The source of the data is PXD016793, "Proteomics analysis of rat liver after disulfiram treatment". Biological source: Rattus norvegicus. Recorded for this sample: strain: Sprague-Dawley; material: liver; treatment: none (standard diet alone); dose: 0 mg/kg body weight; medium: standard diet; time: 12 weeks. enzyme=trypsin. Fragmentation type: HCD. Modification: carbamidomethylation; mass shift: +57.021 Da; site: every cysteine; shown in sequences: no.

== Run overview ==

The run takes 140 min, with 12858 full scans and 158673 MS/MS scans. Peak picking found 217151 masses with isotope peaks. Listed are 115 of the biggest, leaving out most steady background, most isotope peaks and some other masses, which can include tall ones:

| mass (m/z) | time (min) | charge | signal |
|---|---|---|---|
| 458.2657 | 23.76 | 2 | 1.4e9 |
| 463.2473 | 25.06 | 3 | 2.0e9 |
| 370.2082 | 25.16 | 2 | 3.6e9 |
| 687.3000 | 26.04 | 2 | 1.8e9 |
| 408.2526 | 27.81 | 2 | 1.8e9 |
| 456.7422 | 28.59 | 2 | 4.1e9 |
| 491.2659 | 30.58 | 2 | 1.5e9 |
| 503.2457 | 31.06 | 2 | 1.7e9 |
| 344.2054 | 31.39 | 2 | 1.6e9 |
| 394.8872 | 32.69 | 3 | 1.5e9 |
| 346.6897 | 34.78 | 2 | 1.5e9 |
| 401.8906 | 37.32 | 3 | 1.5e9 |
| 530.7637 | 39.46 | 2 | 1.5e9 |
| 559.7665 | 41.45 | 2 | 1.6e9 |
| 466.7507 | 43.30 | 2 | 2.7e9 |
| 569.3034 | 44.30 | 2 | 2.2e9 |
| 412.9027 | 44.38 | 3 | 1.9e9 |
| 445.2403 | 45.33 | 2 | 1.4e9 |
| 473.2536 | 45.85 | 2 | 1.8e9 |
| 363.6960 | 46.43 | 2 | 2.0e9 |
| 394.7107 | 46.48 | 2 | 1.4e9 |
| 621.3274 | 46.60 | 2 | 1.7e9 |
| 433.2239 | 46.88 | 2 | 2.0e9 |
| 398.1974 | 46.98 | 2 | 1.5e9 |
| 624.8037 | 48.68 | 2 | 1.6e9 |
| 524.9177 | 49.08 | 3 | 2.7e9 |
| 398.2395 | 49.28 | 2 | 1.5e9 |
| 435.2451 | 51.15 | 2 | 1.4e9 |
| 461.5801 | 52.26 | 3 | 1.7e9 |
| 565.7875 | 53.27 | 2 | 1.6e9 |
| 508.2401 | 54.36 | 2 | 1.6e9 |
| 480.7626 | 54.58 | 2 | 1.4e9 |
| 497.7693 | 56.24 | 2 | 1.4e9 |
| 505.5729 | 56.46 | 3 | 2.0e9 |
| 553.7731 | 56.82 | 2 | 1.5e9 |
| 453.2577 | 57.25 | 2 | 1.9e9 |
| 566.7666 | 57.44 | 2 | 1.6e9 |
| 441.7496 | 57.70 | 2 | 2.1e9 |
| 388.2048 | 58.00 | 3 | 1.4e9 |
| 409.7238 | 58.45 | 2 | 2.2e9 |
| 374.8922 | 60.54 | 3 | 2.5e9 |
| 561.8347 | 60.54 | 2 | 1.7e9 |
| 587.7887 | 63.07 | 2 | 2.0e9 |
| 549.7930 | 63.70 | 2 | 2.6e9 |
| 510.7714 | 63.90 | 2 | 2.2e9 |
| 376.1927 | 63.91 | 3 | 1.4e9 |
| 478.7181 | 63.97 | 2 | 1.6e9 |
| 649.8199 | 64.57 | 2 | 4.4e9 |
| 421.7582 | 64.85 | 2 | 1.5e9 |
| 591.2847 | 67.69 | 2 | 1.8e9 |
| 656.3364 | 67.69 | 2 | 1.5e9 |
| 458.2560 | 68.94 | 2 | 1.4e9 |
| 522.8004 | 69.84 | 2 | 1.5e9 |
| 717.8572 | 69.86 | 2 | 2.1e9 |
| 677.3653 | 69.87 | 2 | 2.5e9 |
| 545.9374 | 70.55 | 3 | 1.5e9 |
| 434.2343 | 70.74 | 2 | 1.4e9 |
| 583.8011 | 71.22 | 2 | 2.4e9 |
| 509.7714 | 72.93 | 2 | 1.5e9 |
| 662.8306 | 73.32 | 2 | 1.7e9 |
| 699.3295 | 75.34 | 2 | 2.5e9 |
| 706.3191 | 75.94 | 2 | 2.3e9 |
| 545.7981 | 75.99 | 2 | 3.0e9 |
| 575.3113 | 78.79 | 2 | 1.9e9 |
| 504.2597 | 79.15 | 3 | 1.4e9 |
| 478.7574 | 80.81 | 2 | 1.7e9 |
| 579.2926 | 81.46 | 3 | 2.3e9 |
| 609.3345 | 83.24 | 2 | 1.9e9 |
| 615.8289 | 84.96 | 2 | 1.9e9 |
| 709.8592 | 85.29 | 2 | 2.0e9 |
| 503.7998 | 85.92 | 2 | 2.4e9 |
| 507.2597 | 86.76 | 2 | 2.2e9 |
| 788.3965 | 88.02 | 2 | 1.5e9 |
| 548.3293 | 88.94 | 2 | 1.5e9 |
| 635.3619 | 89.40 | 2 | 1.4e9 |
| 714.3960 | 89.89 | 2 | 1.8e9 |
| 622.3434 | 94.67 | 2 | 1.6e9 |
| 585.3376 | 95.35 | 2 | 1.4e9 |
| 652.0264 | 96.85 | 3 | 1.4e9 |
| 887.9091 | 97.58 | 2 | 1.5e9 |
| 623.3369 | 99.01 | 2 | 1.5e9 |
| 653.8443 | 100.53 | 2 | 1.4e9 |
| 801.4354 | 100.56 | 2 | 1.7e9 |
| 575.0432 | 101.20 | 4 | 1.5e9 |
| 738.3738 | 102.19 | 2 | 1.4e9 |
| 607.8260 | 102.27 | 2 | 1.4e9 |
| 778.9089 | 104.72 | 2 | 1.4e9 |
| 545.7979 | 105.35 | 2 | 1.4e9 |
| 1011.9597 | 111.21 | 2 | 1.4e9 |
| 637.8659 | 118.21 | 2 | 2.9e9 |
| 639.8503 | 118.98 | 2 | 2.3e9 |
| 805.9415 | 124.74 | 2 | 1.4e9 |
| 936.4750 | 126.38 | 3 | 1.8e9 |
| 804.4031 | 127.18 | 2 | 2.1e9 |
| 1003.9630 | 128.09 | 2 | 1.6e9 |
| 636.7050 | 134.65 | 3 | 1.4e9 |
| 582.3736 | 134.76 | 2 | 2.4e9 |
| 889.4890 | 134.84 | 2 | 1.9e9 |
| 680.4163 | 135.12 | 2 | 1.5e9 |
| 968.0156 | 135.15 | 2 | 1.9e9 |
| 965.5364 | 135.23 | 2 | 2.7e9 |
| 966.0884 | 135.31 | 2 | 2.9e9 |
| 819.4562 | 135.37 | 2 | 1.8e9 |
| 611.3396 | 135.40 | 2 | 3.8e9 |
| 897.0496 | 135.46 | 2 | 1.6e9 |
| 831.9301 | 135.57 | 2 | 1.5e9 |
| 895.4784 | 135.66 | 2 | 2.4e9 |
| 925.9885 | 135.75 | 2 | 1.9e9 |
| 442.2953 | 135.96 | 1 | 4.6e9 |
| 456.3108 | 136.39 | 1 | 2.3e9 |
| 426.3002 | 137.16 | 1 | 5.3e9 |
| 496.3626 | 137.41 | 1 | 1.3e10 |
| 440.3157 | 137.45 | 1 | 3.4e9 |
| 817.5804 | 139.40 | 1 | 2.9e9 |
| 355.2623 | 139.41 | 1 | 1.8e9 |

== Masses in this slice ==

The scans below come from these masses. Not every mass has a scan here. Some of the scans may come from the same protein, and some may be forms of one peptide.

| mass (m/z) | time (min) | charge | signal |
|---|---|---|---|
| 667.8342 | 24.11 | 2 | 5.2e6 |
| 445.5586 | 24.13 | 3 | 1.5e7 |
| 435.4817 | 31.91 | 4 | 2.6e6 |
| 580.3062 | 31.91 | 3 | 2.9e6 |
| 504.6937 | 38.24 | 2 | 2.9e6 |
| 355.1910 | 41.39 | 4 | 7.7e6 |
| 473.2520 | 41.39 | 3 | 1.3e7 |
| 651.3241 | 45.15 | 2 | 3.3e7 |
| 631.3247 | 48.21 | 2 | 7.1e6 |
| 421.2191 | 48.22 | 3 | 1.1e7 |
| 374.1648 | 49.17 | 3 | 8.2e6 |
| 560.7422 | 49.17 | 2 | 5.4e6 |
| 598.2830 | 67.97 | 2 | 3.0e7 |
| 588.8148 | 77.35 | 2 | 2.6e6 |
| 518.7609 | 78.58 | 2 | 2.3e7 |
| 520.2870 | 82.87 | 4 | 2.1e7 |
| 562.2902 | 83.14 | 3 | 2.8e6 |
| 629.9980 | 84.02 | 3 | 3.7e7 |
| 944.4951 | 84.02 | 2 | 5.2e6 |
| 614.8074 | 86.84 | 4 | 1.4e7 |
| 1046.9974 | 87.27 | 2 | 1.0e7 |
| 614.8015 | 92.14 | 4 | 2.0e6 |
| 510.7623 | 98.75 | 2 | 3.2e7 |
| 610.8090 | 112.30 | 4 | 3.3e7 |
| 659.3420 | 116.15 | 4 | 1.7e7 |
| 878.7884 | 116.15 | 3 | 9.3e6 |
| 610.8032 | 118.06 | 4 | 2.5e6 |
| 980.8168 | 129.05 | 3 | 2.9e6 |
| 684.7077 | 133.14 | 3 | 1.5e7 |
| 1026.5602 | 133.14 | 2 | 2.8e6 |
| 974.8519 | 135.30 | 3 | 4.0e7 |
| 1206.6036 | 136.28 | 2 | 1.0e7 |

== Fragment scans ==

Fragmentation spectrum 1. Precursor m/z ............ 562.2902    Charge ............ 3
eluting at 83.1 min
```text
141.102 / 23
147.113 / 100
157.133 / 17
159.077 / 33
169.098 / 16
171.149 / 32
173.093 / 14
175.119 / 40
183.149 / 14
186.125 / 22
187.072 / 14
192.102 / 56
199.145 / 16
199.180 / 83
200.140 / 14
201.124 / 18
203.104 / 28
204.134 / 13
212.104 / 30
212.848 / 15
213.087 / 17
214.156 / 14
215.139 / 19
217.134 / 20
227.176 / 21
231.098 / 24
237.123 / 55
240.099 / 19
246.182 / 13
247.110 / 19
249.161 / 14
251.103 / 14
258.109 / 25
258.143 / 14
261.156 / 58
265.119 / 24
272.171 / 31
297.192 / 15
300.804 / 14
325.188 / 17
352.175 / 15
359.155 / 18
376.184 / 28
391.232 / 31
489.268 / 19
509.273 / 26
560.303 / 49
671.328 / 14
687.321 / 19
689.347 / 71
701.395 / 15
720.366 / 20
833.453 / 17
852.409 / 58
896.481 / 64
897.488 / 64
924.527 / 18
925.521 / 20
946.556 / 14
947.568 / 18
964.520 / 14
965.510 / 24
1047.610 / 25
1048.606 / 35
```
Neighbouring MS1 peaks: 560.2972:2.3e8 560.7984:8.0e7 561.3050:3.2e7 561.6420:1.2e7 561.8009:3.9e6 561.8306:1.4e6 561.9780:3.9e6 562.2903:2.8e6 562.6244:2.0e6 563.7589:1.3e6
Labelled peaks: 147.113 y1, 204.134 y2, 261.156 y3, 376.184 y4, 489.268 y5, 560.303 y6, 689.347 y7, 852.409 y8, 169.098 b2, 297.192 b3, 509.273 b5, 720.366 b7, 833.453 b8, 186.125 y2-H2O, 359.155 y4-NH3, 671.328 y7-H2O, 352.175 b7-NH3++, 141.102 a2, 325.188 int. PNL
Call: PAKPDPNLYEALDGGK - almost certain

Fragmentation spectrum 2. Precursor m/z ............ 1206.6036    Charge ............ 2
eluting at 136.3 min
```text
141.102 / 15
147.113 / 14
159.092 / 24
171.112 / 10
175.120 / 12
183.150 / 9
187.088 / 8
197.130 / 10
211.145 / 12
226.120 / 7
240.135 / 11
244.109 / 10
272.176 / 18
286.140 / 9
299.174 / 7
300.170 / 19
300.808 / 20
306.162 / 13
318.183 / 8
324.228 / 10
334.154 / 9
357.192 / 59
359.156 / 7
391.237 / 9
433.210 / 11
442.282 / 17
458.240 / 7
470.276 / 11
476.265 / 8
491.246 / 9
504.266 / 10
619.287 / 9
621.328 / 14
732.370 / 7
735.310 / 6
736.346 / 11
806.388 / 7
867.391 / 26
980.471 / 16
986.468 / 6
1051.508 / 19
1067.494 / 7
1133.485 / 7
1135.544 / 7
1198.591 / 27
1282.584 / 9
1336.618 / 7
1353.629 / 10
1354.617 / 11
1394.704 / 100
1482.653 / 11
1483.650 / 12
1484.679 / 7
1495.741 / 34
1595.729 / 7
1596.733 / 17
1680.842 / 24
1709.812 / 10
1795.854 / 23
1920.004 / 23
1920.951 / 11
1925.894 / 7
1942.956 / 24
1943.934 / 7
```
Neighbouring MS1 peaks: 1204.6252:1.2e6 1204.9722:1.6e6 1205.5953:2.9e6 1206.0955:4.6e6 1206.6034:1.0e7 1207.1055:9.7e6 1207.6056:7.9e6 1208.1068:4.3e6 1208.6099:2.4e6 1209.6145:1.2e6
Labelled peaks: 147.113 y1, 391.237 y3, 621.328 y5, 736.346 y6, 867.391 y7, 980.471 y8, 1051.508 y9, 1198.591 y10, 1394.704 y12, 1495.741 y13, 1680.842 y15, 1795.854 y16, 1942.956 y17, 300.170 b2, 357.192 b3, 470.276 b4, 732.370 b6, 1925.894 y17-NH3, 272.176 a2, 442.282 a4, 171.112 int. GL, 197.130 int. PV, 244.109 int. WG, 318.183 int. GLF, 433.210 int. GLFD, 159.092 Imm-W
Call: IWGLFDGQTPVFAIMDTEMIK - almost certain

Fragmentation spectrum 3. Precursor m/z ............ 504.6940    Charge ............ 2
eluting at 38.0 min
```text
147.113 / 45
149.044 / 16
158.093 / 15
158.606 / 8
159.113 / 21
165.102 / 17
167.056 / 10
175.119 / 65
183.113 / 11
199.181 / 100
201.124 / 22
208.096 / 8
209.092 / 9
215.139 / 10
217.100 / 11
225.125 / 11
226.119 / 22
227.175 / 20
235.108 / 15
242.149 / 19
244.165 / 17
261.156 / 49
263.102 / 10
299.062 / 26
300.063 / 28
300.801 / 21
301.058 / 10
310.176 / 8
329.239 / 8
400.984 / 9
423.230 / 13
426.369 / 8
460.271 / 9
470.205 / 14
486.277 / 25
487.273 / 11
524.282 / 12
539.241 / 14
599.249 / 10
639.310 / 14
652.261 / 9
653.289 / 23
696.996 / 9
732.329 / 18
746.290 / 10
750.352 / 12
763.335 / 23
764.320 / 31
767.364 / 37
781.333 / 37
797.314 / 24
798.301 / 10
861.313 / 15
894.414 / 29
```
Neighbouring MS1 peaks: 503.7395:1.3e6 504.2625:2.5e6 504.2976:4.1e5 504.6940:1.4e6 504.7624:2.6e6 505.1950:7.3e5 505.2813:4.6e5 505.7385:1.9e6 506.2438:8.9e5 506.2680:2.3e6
Labelled peaks: 147.113 y1, 310.176 y2, 470.205 y3, 599.249 y4, 746.290 y5, 861.313 y6, 263.102 b2, 797.314 y6-CH4SO, 235.108 a2
Call: FDM[Oxidation]ECYK - highly likely

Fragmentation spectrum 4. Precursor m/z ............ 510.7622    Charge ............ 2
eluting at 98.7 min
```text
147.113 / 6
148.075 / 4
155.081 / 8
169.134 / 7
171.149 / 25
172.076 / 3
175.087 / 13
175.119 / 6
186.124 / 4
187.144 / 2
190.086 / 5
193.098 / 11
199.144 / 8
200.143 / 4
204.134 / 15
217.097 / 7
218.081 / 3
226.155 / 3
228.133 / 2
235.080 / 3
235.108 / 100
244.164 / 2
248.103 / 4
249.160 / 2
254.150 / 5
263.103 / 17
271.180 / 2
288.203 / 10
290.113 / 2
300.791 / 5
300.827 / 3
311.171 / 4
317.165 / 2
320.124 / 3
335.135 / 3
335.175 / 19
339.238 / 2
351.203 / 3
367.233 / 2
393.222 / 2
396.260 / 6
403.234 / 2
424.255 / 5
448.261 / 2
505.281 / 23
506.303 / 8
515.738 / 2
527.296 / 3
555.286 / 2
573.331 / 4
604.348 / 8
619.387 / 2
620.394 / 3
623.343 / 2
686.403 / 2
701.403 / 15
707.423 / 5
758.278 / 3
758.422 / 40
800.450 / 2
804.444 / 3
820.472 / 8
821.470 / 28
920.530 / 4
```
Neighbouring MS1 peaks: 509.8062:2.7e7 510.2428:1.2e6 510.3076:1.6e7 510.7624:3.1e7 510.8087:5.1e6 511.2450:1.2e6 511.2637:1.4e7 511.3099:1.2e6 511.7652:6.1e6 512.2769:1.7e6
Labelled peaks: 147.113 y1, 204.134 y2, 335.175 y3, 448.261 y4, 505.281 y5, 604.348 y6, 701.403 y7, 351.203 y7++, 758.422 y8, 263.103 b2, 320.124 b3, 186.124 y2-H2O, 317.165 y3-H2O, 235.108 a2, 155.081 int. GP, 254.150 int. GPV, 311.171 int. GPVG, 367.233 int. PVGI
Call: DFGPVGIMGK - almost certain

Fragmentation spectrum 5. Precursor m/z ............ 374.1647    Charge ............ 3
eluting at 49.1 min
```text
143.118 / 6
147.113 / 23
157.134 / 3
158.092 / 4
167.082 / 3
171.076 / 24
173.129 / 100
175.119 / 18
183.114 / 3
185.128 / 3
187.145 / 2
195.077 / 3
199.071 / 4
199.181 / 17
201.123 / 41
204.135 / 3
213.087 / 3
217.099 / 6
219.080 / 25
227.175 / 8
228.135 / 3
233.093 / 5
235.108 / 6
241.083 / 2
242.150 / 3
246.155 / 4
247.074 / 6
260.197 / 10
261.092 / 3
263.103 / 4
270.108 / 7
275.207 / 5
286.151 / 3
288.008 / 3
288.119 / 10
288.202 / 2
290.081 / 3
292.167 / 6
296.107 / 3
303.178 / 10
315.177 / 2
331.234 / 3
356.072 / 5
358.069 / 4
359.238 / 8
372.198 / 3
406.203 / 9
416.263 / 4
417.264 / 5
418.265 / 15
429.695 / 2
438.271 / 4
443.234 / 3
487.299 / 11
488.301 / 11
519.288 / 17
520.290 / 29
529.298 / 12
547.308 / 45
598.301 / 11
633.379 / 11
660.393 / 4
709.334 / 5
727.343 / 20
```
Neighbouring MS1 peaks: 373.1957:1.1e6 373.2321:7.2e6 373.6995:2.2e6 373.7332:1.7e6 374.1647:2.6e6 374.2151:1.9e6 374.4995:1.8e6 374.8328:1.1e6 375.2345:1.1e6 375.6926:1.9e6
Labelled peaks: 147.113 y1, 275.207 y2, 438.271 y3, 598.301 y4, 727.343 y5, 429.695 y6++, 263.103 b2, 709.334 y5-H2O, 235.108 a2
Call: FDMECYKK - highly likely

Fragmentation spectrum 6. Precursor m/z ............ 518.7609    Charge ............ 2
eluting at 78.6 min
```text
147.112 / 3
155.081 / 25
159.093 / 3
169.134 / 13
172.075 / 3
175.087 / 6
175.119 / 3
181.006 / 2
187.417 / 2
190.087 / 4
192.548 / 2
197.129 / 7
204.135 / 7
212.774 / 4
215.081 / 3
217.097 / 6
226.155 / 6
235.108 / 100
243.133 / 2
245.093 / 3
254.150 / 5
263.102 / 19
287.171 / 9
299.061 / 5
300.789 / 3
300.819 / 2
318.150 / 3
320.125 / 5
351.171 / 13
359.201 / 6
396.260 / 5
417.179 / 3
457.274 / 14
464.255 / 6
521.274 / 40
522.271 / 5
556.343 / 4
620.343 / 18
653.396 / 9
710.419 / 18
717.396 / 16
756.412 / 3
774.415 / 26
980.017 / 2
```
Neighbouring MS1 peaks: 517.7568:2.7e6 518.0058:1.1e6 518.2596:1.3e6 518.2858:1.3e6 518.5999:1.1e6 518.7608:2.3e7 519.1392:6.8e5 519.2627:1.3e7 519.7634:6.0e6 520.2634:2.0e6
Against scan 4, the neutral mass is about 16.00 Da heavier. Shared peaks include scan 4's b2, b3, y1 and y2. Moved by the same mass: scan 4's y3 to 351.171, y4 to 464.255, y5 to 521.274, y6 to 620.343, y7 to 717.396.
Labelled peaks: 147.112 y1, 204.135 y2, 351.171 y3, 464.255 y4, 521.274 y5, 620.343 y6, 717.396 y7, 359.201 y7++, 774.415 y8, 263.102 b2, 320.125 b3, 417.179 b4, 287.171 y3-CH4SO, 457.274 y5-CH4SO, 556.343 y6-CH4SO, 653.396 y7-CH4SO, 710.419 y8-CH4SO, 245.093 b2-H2O, 235.108 a2, 155.081 int. GP, 169.134 int. PV-CO, 197.129 int. PV, 254.150 int. GPV, 318.150 int. GIM[Oxidation]
Call: DFGPVGIM[Oxidation]GK - almost certain

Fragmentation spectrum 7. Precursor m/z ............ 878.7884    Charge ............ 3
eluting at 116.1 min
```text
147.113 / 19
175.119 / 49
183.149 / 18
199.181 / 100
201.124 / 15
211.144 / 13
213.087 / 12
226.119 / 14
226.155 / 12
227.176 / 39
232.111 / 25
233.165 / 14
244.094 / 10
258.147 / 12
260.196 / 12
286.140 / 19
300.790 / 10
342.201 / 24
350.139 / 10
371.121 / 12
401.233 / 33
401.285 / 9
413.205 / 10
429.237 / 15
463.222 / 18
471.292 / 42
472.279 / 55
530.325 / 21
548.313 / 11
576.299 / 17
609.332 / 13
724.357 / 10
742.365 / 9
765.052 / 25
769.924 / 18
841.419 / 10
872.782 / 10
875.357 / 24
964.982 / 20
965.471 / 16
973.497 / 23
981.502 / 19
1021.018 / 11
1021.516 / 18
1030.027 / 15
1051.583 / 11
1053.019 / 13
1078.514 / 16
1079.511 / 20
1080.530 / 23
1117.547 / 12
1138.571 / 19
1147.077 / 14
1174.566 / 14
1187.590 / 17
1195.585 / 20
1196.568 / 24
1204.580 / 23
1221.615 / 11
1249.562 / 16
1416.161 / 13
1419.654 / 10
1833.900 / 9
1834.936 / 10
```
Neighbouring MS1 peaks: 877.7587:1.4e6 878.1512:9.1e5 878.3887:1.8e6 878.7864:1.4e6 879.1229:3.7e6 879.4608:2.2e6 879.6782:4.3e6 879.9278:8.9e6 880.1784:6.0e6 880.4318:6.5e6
Labelled peaks: 175.119 y1, 401.285 y3, 530.325 y4, 401.233 y6++, 769.924 y12++, 973.497 y15++, 1030.027 y16++, 1147.077 y18++, 765.052 y18+++, 1204.580 y19++, 227.176 b2, 342.201 b3, 429.237 b4, 576.299 b5, 981.502 b8, 1833.900 b15, 1053.019 b17++, 1117.547 b18++, 964.982 y15-NH3++, 1021.018 y16-H2O++, 1021.516 y16-NH3++, 1138.571 y18-NH3++, 1195.585 y19-H2O++, 1078.514 b9-H2O, 1221.615 b20-H2O++, 199.181 a2, 872.782 precursor-H2O+++, 226.119 int. PQ, 244.094 int. DQ, 463.222 int. LDSF, 1079.511 b9-H2O 13C
Call: LLDSFIYEDQIRPQDRDELLR - almost certain

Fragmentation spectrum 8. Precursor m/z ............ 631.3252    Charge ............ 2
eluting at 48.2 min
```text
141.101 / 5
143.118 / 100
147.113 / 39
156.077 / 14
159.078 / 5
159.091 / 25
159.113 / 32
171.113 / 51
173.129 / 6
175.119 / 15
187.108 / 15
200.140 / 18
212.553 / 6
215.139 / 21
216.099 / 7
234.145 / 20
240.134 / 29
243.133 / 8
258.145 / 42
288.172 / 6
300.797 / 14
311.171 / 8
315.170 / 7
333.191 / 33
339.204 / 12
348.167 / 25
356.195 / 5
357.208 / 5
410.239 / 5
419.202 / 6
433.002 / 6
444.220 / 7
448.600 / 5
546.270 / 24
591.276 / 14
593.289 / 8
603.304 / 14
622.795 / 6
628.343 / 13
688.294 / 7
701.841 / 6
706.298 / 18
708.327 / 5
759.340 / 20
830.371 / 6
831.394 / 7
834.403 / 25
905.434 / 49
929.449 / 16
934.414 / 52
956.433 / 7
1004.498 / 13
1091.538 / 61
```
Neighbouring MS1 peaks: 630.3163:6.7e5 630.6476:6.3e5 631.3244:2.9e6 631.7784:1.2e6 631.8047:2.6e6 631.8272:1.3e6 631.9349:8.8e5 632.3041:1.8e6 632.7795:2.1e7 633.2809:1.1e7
Labelled peaks: 147.113 y1, 333.191 y2, 591.276 y4, 706.298 y5, 834.403 y6, 905.434 y7, 1004.498 y8, 1091.538 y9, 546.270 y9++, 171.113 b2, 258.145 b3, 357.208 b4, 929.449 b9, 444.220 y3-H2O, 688.294 y5-H2O, 240.134 b3-H2O, 339.204 b4-H2O, 410.239 b5-H2O, 143.118 a2, 159.113 int. VS-CO, 187.108 int. VS, 200.140 int. AK, 159.091 Imm-W
Call: AVSVAKDEEWK - almost certain

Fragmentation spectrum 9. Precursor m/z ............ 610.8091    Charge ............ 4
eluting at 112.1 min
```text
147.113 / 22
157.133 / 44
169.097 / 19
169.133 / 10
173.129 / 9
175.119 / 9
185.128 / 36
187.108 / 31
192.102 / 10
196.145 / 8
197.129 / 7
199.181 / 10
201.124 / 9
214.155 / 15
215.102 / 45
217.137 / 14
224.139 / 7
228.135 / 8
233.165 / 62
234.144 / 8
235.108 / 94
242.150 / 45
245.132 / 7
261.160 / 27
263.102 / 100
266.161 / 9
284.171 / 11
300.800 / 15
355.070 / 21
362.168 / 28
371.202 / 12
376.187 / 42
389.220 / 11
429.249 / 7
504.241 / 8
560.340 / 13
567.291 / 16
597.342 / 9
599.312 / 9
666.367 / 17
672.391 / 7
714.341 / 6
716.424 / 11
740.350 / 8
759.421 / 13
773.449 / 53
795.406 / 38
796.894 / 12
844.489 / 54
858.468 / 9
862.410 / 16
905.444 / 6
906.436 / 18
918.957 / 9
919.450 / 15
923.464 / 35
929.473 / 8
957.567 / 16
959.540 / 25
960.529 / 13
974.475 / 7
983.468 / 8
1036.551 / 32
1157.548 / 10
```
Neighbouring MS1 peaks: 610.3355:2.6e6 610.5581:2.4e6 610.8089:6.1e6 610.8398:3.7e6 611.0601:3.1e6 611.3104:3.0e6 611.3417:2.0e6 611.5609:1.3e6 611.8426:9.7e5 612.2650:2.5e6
Labelled peaks: 147.113 y1, 284.171 y2, 371.202 y3, 599.312 y5, 714.341 y6, 929.473 y8, 1157.548 y10, 740.350 y13++, 796.894 y14++, 862.410 y15++, 918.957 y16++, 215.102 b2, 362.168 b3, 960.529 b8, 266.161 y2-H2O, 974.475 y17-NH3++, 187.108 a2, 919.450 y16++ 13C
Call: VDFLQLMLNAHNNSKDEVSHK via the M+1 peak - almost certain

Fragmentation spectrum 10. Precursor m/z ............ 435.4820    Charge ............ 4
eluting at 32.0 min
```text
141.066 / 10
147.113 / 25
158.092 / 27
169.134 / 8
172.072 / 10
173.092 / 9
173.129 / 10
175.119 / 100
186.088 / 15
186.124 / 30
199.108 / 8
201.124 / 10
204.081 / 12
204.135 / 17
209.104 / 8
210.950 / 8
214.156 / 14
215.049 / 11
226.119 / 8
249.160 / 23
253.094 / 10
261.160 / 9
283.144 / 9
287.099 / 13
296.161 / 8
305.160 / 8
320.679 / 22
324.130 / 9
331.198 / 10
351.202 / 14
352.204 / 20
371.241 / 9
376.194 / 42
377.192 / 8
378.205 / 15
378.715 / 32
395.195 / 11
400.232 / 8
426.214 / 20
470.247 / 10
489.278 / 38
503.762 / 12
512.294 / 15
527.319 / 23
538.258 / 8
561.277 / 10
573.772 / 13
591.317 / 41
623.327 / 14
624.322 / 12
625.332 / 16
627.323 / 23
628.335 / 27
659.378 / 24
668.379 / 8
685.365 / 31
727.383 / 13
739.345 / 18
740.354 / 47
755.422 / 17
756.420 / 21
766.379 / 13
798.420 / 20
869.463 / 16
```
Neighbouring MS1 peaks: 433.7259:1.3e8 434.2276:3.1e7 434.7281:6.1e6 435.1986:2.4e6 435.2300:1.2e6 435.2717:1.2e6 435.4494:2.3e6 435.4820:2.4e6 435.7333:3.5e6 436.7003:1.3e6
Labelled peaks: 147.113 y1, 395.195 y3, 591.317 y5, 296.161 y5++, 503.762 y9++, 623.327 b11++, 331.198 y3-CH4SO, 527.319 y5-CH4SO, 351.202 y6-H2O++, 249.160 a2
Call: YLKQEAETGKPVTM[Oxidation]K - highly likely
Probably co-isolated: ACDGNVDHAATHISNR (4+), giving 175.119 y1, 376.194 y3, 489.278 y4, 727.383 y6, 798.420 y7

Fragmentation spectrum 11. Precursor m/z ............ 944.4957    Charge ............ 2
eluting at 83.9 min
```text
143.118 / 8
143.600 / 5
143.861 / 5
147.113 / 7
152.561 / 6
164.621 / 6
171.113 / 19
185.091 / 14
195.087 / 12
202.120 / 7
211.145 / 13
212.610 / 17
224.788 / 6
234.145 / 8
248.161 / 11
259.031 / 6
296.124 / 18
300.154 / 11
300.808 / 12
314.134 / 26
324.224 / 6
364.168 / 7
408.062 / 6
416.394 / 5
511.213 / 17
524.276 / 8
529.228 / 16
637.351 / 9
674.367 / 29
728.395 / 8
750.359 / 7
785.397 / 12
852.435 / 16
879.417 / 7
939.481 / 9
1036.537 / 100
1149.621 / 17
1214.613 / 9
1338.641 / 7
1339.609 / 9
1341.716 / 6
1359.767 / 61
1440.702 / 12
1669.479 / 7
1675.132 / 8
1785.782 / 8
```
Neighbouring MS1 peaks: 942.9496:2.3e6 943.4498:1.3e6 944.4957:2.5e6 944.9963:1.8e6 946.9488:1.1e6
Labelled peaks: 147.113 y1, 248.161 y2, 674.367 y6, 939.481 y8, 1036.537 y9, 1149.621 y10, 1359.767 y12, 529.228 b6, 852.435 b9, 1214.613 b12, 785.397 y7-NH3, 511.213 b6-H2O, 185.091 int. PS, 211.145 int. PL, 296.124 int. PSE-H2O, 314.134 int. PSE, 324.224 int. PLL, 637.351 int. PSEPLL
Call: SGAPSEPLLPHQPSLETK - highly likely

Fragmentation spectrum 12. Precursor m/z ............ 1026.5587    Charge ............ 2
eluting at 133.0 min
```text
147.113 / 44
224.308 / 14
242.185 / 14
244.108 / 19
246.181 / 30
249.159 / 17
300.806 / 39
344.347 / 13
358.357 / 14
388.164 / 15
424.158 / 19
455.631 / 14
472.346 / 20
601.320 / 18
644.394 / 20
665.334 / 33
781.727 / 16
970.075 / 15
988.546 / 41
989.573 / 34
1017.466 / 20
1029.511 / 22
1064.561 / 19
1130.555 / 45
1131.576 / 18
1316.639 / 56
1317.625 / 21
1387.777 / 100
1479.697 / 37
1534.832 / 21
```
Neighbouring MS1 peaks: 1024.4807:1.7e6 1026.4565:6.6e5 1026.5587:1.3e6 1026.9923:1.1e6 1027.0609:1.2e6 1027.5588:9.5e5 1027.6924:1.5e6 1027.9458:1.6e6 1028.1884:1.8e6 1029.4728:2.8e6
Labelled peaks: 147.113 y1, 246.181 y2, 472.346 y4, 644.394 y6, 1064.561 y9, 1387.777 y12, 1534.832 y13, 242.185 b2, 665.334 b5, 988.546 b8
Call: LKEM[Oxidation]FPIIEQYGDILVK - almost certain

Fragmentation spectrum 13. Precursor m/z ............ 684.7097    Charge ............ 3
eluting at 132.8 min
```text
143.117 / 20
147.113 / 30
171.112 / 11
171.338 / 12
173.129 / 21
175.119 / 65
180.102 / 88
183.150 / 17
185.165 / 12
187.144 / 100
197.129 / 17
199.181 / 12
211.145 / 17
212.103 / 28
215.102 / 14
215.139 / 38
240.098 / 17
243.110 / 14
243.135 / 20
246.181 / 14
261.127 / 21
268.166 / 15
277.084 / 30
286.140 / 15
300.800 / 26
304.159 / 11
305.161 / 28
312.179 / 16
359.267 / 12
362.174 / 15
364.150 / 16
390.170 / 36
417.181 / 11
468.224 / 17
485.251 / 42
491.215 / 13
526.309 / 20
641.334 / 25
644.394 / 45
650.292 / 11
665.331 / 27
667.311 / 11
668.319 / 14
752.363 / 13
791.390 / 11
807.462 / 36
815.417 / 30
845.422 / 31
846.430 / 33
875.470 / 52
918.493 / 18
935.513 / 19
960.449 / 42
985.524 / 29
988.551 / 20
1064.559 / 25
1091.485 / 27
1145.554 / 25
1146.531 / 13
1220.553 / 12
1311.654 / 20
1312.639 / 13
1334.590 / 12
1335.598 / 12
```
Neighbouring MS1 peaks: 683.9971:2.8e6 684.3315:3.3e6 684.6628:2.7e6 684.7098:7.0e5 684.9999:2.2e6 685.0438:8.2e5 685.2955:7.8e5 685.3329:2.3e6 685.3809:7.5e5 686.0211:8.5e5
The same neutral mass as scan 12, in a different charge state and at about the same time. The peaks in common include that scan's b5, b8, y1, y2, y6 and y9.
Labelled peaks: 147.113 y1, 246.181 y2, 359.267 y3, 644.394 y6, 807.462 y7, 935.513 y8, 1064.559 y9, 665.331 b5, 875.470 b7, 988.551 b8, 918.493 y8-NH3
Call: LKEM[Oxidation]FPIIEQYGDILVK - almost certain

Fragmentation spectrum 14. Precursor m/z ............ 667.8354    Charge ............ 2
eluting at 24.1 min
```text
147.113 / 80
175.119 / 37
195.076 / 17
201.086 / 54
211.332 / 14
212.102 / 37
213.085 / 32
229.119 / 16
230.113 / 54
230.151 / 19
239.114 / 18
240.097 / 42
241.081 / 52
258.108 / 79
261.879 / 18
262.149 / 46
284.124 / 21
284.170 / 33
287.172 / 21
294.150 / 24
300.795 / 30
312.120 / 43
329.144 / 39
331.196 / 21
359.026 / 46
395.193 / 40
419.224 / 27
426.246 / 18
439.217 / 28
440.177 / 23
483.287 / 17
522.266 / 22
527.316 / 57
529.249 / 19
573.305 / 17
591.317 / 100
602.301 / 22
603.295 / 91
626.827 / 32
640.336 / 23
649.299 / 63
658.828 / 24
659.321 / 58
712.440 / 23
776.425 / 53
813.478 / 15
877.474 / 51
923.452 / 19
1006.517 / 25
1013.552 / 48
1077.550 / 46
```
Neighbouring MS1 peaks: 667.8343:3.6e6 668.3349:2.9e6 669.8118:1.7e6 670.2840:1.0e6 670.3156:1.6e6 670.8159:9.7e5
Relative to scan 10, this peptide measures about 404.24 Da lighter. Shared peaks include scan 10's y1, y3 and y5.
Labelled peaks: 147.113 y1, 294.150 y2, 395.193 y3, 591.317 y5, 776.425 y7, 877.474 y8, 1006.517 y9, 1077.550 y10, 258.108 b2, 329.144 b3, 331.196 y3-CH4SO, 527.316 y5-CH4SO, 573.305 y5-H2O, 813.478 y8-CH4SO, 1013.552 y10-CH4SO, 240.097 b2-H2O, 241.081 b2-NH3, 312.120 b3-NH3, 440.177 b4-H2O, 923.452 b9-NH3, 230.113 a2, 658.828 precursor-H2O++, 659.321 precursor-NH3++, 201.086 int. EA, 287.172 int. TGK
Call: QEAETGKPVTM[Oxidation]K - almost certain

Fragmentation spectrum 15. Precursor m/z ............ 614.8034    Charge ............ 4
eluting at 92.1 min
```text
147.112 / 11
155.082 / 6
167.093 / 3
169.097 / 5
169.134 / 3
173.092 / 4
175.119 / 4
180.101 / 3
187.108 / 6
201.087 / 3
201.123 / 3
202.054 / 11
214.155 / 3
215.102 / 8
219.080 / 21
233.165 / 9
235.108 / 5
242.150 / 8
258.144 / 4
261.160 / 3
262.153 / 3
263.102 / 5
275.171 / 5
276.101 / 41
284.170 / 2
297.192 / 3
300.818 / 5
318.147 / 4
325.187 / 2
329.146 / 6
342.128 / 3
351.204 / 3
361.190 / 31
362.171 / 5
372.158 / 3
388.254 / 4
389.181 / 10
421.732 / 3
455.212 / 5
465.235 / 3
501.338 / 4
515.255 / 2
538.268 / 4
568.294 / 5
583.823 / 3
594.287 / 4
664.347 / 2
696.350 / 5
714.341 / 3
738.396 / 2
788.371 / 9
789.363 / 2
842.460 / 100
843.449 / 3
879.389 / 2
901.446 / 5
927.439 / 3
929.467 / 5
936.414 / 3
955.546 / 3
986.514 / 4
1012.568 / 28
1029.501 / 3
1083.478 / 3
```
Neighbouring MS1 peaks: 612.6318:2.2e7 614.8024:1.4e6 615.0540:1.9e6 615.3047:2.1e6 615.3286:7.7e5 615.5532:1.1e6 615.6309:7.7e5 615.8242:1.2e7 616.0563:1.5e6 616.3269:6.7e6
Labelled peaks: 147.112 y1, 284.170 y2, 714.341 y6, 929.467 y8, 465.235 y8++, 927.439 y16++, 215.102 b2, 362.171 b3, 788.371 y14-H2O++, 187.108 a2
Call: VDFLQLM[Oxidation]LNAHNN[Deamidated]SKDEVSHK - less likely; VDFLQLM[Oxidation]LN[Deamidated]AHNNSKDEVSHK - less likely; VDFLQLM[Oxidation]LNAHN[Deamidated]NSKDEVSHK - less likely

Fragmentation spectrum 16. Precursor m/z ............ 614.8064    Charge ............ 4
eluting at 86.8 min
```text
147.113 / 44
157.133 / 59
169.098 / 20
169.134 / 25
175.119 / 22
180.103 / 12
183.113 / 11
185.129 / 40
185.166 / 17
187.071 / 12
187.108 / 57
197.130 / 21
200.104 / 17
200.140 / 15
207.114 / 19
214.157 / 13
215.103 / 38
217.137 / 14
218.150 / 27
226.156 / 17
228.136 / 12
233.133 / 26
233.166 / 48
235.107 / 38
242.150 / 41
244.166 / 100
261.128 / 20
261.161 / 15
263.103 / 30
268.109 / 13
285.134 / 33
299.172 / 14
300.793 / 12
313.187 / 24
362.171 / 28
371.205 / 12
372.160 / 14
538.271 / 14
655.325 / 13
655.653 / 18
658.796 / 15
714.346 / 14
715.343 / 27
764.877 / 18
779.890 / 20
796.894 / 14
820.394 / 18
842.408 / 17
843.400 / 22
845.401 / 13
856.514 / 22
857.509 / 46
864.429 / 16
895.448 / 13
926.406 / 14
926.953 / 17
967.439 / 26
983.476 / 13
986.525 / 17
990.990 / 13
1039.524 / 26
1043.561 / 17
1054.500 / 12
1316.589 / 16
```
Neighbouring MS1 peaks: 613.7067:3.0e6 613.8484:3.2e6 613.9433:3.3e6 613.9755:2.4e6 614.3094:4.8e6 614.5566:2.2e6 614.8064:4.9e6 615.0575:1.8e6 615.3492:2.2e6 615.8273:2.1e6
Labelled peaks: 147.113 y1, 371.205 y3, 714.346 y6, 796.894 y14++, 926.953 y16++, 990.990 y17++, 215.103 b2, 362.171 b3, 187.108 a2, 715.343 y6 13C
Call: VDFLQLM[Oxidation]LNAHNNSKDEVSHK via the M+1 peak - highly likely

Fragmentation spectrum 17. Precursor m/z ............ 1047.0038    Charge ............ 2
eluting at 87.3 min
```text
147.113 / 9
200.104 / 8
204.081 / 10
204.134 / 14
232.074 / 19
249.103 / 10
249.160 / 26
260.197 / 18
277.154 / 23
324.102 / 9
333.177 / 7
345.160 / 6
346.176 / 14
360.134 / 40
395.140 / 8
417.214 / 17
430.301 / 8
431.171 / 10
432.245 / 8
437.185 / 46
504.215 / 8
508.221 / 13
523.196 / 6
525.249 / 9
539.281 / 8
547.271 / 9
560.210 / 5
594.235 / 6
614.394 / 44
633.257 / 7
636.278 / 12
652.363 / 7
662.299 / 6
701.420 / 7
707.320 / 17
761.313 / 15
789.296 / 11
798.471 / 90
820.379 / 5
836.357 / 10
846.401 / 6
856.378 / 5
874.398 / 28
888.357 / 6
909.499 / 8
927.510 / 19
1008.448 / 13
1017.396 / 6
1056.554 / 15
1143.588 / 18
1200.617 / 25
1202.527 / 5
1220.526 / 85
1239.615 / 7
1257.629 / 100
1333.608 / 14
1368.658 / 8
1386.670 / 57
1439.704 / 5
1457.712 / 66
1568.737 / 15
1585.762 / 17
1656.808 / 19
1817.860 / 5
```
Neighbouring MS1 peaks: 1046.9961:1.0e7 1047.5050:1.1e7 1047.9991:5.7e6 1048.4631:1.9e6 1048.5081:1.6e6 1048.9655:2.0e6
Labelled peaks: 147.113 y1, 260.197 y2, 430.301 y4, 701.420 y7, 798.471 y8, 927.510 y9, 1056.554 y10, 1143.588 y11, 1200.617 y12, 1257.629 y13, 1386.670 y14, 1457.712 y15, 1585.762 y16, 1656.808 y17, 277.154 b2, 437.185 b3, 508.221 b4, 636.278 b5, 707.320 b6, 836.357 b7, 909.499 y9-H2O, 1239.615 y13-H2O, 1368.658 y14-H2O, 1439.704 y15-H2O, 1568.737 y16-NH3, 249.160 a2, 200.104 int. AQ, 204.081 int. CA-CO, 232.074 int. CA, 324.102 int. YC, 360.134 int. CAQ, 395.140 int. YCA, 431.171 int. CAQA, 523.196 int. YCAQ, 539.281 int. PSPSGI
Call: LYCAQAEGGSEEPSPSGILK - highly likely
Probably co-isolated: MEKDEQIPDGMCIDVEGK (2+), giving 204.134 y2, 333.177 y3, 432.245 y4, 504.215 b4, 547.271 y5, 633.257 b5, 761.313 b6, 874.398 b7, 1008.448 y9, 1220.526 y11, 1333.608 y12

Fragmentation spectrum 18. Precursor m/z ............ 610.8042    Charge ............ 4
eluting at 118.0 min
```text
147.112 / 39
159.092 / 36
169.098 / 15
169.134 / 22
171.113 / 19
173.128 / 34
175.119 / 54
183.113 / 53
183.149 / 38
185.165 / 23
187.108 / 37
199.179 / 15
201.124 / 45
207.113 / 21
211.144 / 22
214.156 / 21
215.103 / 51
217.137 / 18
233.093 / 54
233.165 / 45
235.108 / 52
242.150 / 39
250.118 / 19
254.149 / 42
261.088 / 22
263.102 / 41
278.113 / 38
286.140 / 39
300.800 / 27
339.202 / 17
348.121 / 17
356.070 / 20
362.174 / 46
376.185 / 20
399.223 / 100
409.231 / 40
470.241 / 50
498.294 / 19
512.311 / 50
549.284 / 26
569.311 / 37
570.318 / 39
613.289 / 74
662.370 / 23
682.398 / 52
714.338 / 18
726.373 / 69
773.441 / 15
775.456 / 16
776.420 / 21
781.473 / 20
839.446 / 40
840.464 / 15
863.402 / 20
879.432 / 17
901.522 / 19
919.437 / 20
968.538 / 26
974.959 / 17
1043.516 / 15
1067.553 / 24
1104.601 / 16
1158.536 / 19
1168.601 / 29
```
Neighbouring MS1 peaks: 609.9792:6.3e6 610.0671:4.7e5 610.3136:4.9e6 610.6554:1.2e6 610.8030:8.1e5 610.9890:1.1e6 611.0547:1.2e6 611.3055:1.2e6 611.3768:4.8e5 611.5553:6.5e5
Labelled peaks: 147.112 y1, 714.338 y6, 1043.516 y9, 1158.536 y10, 919.437 y16++, 613.289 y16+++, 215.103 b2, 362.174 b3, 974.959 y17-NH3++, 187.108 a2
Call: VDFLQLMLNAHN[Deamidated]NSKDEVSHK - more likely than not; VDFLQLMLNAHNN[Deamidated]SKDEVSHK - less likely

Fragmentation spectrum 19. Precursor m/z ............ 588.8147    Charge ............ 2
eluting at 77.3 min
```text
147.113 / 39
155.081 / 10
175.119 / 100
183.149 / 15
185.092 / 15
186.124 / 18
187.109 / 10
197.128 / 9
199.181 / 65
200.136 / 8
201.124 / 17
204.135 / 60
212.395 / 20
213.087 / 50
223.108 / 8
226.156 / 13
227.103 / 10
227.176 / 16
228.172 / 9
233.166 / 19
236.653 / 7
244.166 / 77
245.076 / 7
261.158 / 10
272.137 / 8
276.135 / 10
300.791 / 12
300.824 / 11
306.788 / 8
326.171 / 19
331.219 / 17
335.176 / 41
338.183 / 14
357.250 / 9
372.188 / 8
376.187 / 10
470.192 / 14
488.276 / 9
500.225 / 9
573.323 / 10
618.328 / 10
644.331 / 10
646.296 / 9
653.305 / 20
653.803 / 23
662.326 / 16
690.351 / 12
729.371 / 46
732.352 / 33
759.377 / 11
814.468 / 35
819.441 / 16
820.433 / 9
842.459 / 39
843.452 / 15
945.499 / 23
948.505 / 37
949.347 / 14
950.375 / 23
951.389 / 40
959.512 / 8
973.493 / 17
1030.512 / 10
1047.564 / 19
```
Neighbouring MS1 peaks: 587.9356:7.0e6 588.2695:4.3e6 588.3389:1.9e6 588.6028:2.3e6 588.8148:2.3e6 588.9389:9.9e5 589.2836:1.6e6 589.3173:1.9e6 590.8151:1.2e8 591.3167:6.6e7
Relative to scan 4, the neutral mass is about 156.11 Da heavier. Recurring here: that scan's y1, y2 and y3.
Labelled peaks: 147.113 y1, 204.135 y2, 335.176 y3, 272.137 b2, 729.371 b7, 842.459 b8, 973.493 b9, 1030.512 b10, 186.124 y2-H2O, 187.109 y2-NH3, 945.499 a9
Call: RDFGPVGIMGK - almost certain

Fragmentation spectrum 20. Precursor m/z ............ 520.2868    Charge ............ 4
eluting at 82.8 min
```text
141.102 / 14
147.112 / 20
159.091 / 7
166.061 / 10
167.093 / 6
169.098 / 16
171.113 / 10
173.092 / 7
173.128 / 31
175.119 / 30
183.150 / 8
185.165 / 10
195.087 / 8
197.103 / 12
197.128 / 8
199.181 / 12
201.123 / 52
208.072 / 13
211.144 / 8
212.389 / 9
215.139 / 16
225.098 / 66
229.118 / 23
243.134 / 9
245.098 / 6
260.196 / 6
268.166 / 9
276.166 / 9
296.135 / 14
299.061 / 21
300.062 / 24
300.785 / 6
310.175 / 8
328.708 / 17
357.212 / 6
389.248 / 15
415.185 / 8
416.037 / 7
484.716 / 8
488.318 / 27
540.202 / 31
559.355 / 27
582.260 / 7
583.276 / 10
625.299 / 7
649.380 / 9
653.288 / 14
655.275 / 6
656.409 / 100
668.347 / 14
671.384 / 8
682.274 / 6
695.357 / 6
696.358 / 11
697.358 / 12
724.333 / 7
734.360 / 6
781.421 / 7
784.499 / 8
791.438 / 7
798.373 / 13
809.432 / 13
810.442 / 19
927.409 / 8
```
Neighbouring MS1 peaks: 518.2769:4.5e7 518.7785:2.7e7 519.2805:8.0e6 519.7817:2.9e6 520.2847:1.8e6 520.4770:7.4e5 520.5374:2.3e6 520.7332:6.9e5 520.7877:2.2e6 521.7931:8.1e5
Labelled peaks: 175.119 y1, 276.166 y2, 389.248 y3, 488.318 y4, 559.355 y5, 656.409 y6, 328.708 y6++, 784.499 y7, 357.212 y10+++, 649.380 y12++, 225.098 b2, 296.135 b3, 540.202 b5, 653.288 b6, 197.103 a2, 141.102 int. PA-CO, 169.098 int. PA, 171.113 int. AV, 197.128 int. LT-H2O, 201.123 int. DL-CO, 215.139 int. LT, 229.118 int. DL, 243.134 int. LE, 268.166 int. PAV, 415.185 int. DLEG
Call: SHAEDLKDLEGVKPAVLTR - almost certain

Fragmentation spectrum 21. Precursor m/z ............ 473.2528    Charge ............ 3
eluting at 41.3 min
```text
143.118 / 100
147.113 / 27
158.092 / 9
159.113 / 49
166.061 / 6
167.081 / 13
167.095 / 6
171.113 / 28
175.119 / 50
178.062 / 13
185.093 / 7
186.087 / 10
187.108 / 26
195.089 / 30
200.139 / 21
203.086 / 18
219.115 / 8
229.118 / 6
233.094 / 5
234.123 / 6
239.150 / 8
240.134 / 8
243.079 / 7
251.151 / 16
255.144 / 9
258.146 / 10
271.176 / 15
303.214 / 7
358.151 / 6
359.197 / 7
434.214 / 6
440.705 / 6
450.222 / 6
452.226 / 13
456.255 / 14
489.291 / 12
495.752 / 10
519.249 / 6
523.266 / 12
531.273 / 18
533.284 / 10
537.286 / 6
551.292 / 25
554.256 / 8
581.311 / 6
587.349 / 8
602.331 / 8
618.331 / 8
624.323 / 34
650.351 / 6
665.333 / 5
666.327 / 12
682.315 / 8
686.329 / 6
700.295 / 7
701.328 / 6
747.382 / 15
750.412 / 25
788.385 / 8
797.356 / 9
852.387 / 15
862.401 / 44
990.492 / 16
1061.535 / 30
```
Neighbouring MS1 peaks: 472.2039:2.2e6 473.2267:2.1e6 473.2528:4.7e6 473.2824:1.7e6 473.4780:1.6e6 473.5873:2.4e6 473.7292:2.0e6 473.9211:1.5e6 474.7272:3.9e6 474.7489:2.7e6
Compared with scan 8, the neutral mass is about 156.10 Da heavier. Recurring here: scan 8's b2 and b3. Shifted by that mass: that scan's y1 to 303.214 (y2 here), y2 to 489.291 (y3 here), y4 to 747.382 (y5 here), y5 to 862.401 (y6 here), y6 to 990.492 (y7 here).
Labelled peaks: 175.119 y1, 303.214 y2, 489.291 y3, 618.331 y4, 747.382 y5, 862.401 y6, 990.492 y7, 495.752 y7++, 1061.535 y8, 531.273 y8++, 624.323 y10++, 171.113 b2, 258.146 b3, 158.092 y1-NH3, 665.333 y11-NH3++, 240.134 b3-H2O, 143.118 a2, 159.113 int. VS-CO, 187.108 int. VS, 200.139 int. AK
Call: AVSVAKDEEWKR - almost certain

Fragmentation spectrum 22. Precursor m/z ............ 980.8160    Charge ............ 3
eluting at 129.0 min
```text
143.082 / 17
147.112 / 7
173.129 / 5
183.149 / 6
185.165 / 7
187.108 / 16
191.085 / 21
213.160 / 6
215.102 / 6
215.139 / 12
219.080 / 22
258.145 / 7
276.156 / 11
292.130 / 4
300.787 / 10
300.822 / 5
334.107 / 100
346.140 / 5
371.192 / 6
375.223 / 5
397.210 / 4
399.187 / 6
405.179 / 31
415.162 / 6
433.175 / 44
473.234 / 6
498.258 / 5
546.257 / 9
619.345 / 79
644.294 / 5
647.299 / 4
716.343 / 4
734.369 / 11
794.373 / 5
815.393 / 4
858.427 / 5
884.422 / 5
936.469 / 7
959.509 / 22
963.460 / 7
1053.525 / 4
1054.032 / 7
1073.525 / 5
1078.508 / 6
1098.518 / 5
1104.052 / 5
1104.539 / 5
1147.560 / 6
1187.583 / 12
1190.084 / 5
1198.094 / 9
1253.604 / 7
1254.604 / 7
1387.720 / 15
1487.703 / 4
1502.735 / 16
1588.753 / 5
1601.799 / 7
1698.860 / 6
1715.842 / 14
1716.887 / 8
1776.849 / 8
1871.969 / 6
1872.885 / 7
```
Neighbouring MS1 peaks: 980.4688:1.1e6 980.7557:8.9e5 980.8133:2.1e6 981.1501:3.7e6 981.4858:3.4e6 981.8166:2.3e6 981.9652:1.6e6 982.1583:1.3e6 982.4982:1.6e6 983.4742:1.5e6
Labelled peaks: 147.112 y1, 276.156 y2, 375.223 y3, 619.345 y5, 734.369 y6, 959.509 y8, 1187.583 y10, 1387.720 y12, 1502.735 y13, 1601.799 y14, 1715.842 y15, 858.427 y15++, 1871.969 y17, 936.469 y17++, 1053.525 y19++, 1147.560 y21++, 1198.094 y22++, 219.080 b2, 334.107 b3, 433.175 b4, 546.257 b5, 647.299 b6, 1104.052 b21++, 258.145 y2-H2O, 1698.860 y15-NH3, 415.162 b4-H2O, 191.085 a2, 405.179 a4, 185.165 int. VI-CO, 187.108 int. DV-CO, 213.160 int. VI, 215.102 int. DV, 215.139 int. IT, 292.130 int. SFG, 346.140 int. MDV, 473.234 int. PFVE, 1054.032 y19++ 13C
Call: SMDVITSTSFGVNVDSLNNPKDPFVEK - almost certain

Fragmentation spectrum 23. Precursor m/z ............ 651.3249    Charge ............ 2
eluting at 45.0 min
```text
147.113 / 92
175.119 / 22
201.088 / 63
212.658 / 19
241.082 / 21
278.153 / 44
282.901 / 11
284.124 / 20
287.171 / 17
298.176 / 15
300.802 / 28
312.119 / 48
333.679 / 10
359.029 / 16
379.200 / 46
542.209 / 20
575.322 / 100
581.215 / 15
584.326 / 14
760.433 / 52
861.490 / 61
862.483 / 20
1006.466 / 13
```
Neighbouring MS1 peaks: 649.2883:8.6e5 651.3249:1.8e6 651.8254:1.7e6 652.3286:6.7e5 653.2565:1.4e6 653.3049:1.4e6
Labelled peaks: 147.113 y1, 278.153 y2, 379.200 y3, 575.322 y5, 760.433 y7, 861.490 y8, 241.082 b2, 312.119 b3, 542.209 b5, 581.215 b6-H2O, 284.124 a3, 201.088 int. EA, 287.171 int. TGK, 298.176 int. PVT
Call: [Gln->pyro-Glu]-QEAETGKPVTMK - almost certain

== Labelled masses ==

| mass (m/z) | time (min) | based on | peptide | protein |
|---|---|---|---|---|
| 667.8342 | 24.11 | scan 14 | QEAETGKPVTM[Oxidation]K | Cyp3a2 (or a close relative) |
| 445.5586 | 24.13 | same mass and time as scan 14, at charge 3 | QEAETGKPVTM[Oxidation]K | Cyp3a2 (or a close relative) |
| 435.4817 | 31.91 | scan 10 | YLKQEAETGKPVTM[Oxidation]K | Cyp3a2 (or a close relative) |
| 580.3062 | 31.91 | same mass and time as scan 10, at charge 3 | YLKQEAETGKPVTM[Oxidation]K | Cyp3a2 (or a close relative) |
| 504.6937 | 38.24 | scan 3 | FDM[Oxidation]ECYK | Cyp3a2 |
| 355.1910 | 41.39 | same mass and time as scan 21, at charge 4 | AVSVAKDEEWKR | Cyp3a2 (or a close relative) |
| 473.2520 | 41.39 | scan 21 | AVSVAKDEEWKR | Cyp3a2 (or a close relative) |
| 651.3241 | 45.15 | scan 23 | [Gln->pyro-Glu]-QEAETGKPVTMK | Cyp3a2 (or a close relative) |
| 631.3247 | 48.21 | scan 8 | AVSVAKDEEWK | Cyp3a2 (or a close relative) |
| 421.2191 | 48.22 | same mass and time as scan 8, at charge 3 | AVSVAKDEEWK | Cyp3a2 (or a close relative) |
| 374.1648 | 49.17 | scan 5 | FDMECYKK | Cyp3a2 |
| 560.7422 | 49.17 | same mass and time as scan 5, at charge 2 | FDMECYKK | Cyp3a2 |
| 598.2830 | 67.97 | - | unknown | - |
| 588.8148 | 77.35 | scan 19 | RDFGPVGIMGK | Cyp3a2 (or a close relative) |
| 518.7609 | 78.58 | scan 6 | DFGPVGIM[Oxidation]GK | Cyp3a2 (or a close relative) |
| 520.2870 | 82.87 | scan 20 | SHAEDLKDLEGVKPAVLTR | Slc4a1 |
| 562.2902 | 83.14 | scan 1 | PAKPDPNLYEALDGGK | Slc4a1 |
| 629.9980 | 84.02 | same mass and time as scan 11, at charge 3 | SGAPSEPLLPHQPSLETK | Slc4a1 |
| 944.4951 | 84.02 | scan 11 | SGAPSEPLLPHQPSLETK | Slc4a1 |
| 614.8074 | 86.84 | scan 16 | VDFLQLM[Oxidation]LNAHNNSKDEVSHK via the M+1 peak | Cyp3a2 |
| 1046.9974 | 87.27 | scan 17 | LYCAQAEGGSEEPSPSGILK | Slc4a1 |
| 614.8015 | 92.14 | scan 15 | VDFLQLM[Oxidation]LNAHNN[Deamidated]SKDEVSHK (only a guess) | Cyp3a2, if the peptide is right |
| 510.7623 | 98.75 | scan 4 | DFGPVGIMGK | Cyp3a2 (or a close relative) |
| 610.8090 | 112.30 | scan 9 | VDFLQLMLNAHNNSKDEVSHK via the M+1 peak | Cyp3a2 |
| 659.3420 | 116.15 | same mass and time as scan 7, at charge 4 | LLDSFIYEDQIRPQDRDELLR | Slc4a1 |
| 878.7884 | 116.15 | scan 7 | LLDSFIYEDQIRPQDRDELLR | Slc4a1 |
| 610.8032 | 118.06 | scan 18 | VDFLQLMLNAHN[Deamidated]NSKDEVSHK (uncertain) | Cyp3a2, if the peptide is right |
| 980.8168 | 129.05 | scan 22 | SMDVITSTSFGVNVDSLNNPKDPFVEK | Cyp3a2 (or a close relative) |
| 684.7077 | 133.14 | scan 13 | LKEM[Oxidation]FPIIEQYGDILVK | Cyp3a2 (or a close relative) |
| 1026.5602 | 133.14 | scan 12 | LKEM[Oxidation]FPIIEQYGDILVK | Cyp3a2 (or a close relative) |
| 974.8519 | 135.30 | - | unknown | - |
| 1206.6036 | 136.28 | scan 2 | IWGLFDGQTPVFAIMDTEMIK | Cyp3a2 |

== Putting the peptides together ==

- Scans 1, 7, 11, 17 and 20: 5 peptides of Band 3 anion transport protein (Slc4a1, P23562). These scans cover residues 149-169, 176-232 and 364-379 of its 927 residues.
- Scans 2, 3, 4, 5, 6, 8, 9, 10, 12, 13, 14, 16, 19, 21, 22 and 23: 12 peptides of Cytochrome P450 3A2 (Cyp3a2, P05183). These scans cover residues 60-67, 71-91, 106-128, 142-173, 180-206 and 269-289 of its 504 residues. 8 of the peptides could also come from a close relative. Scans 15 and 18 may belong here too.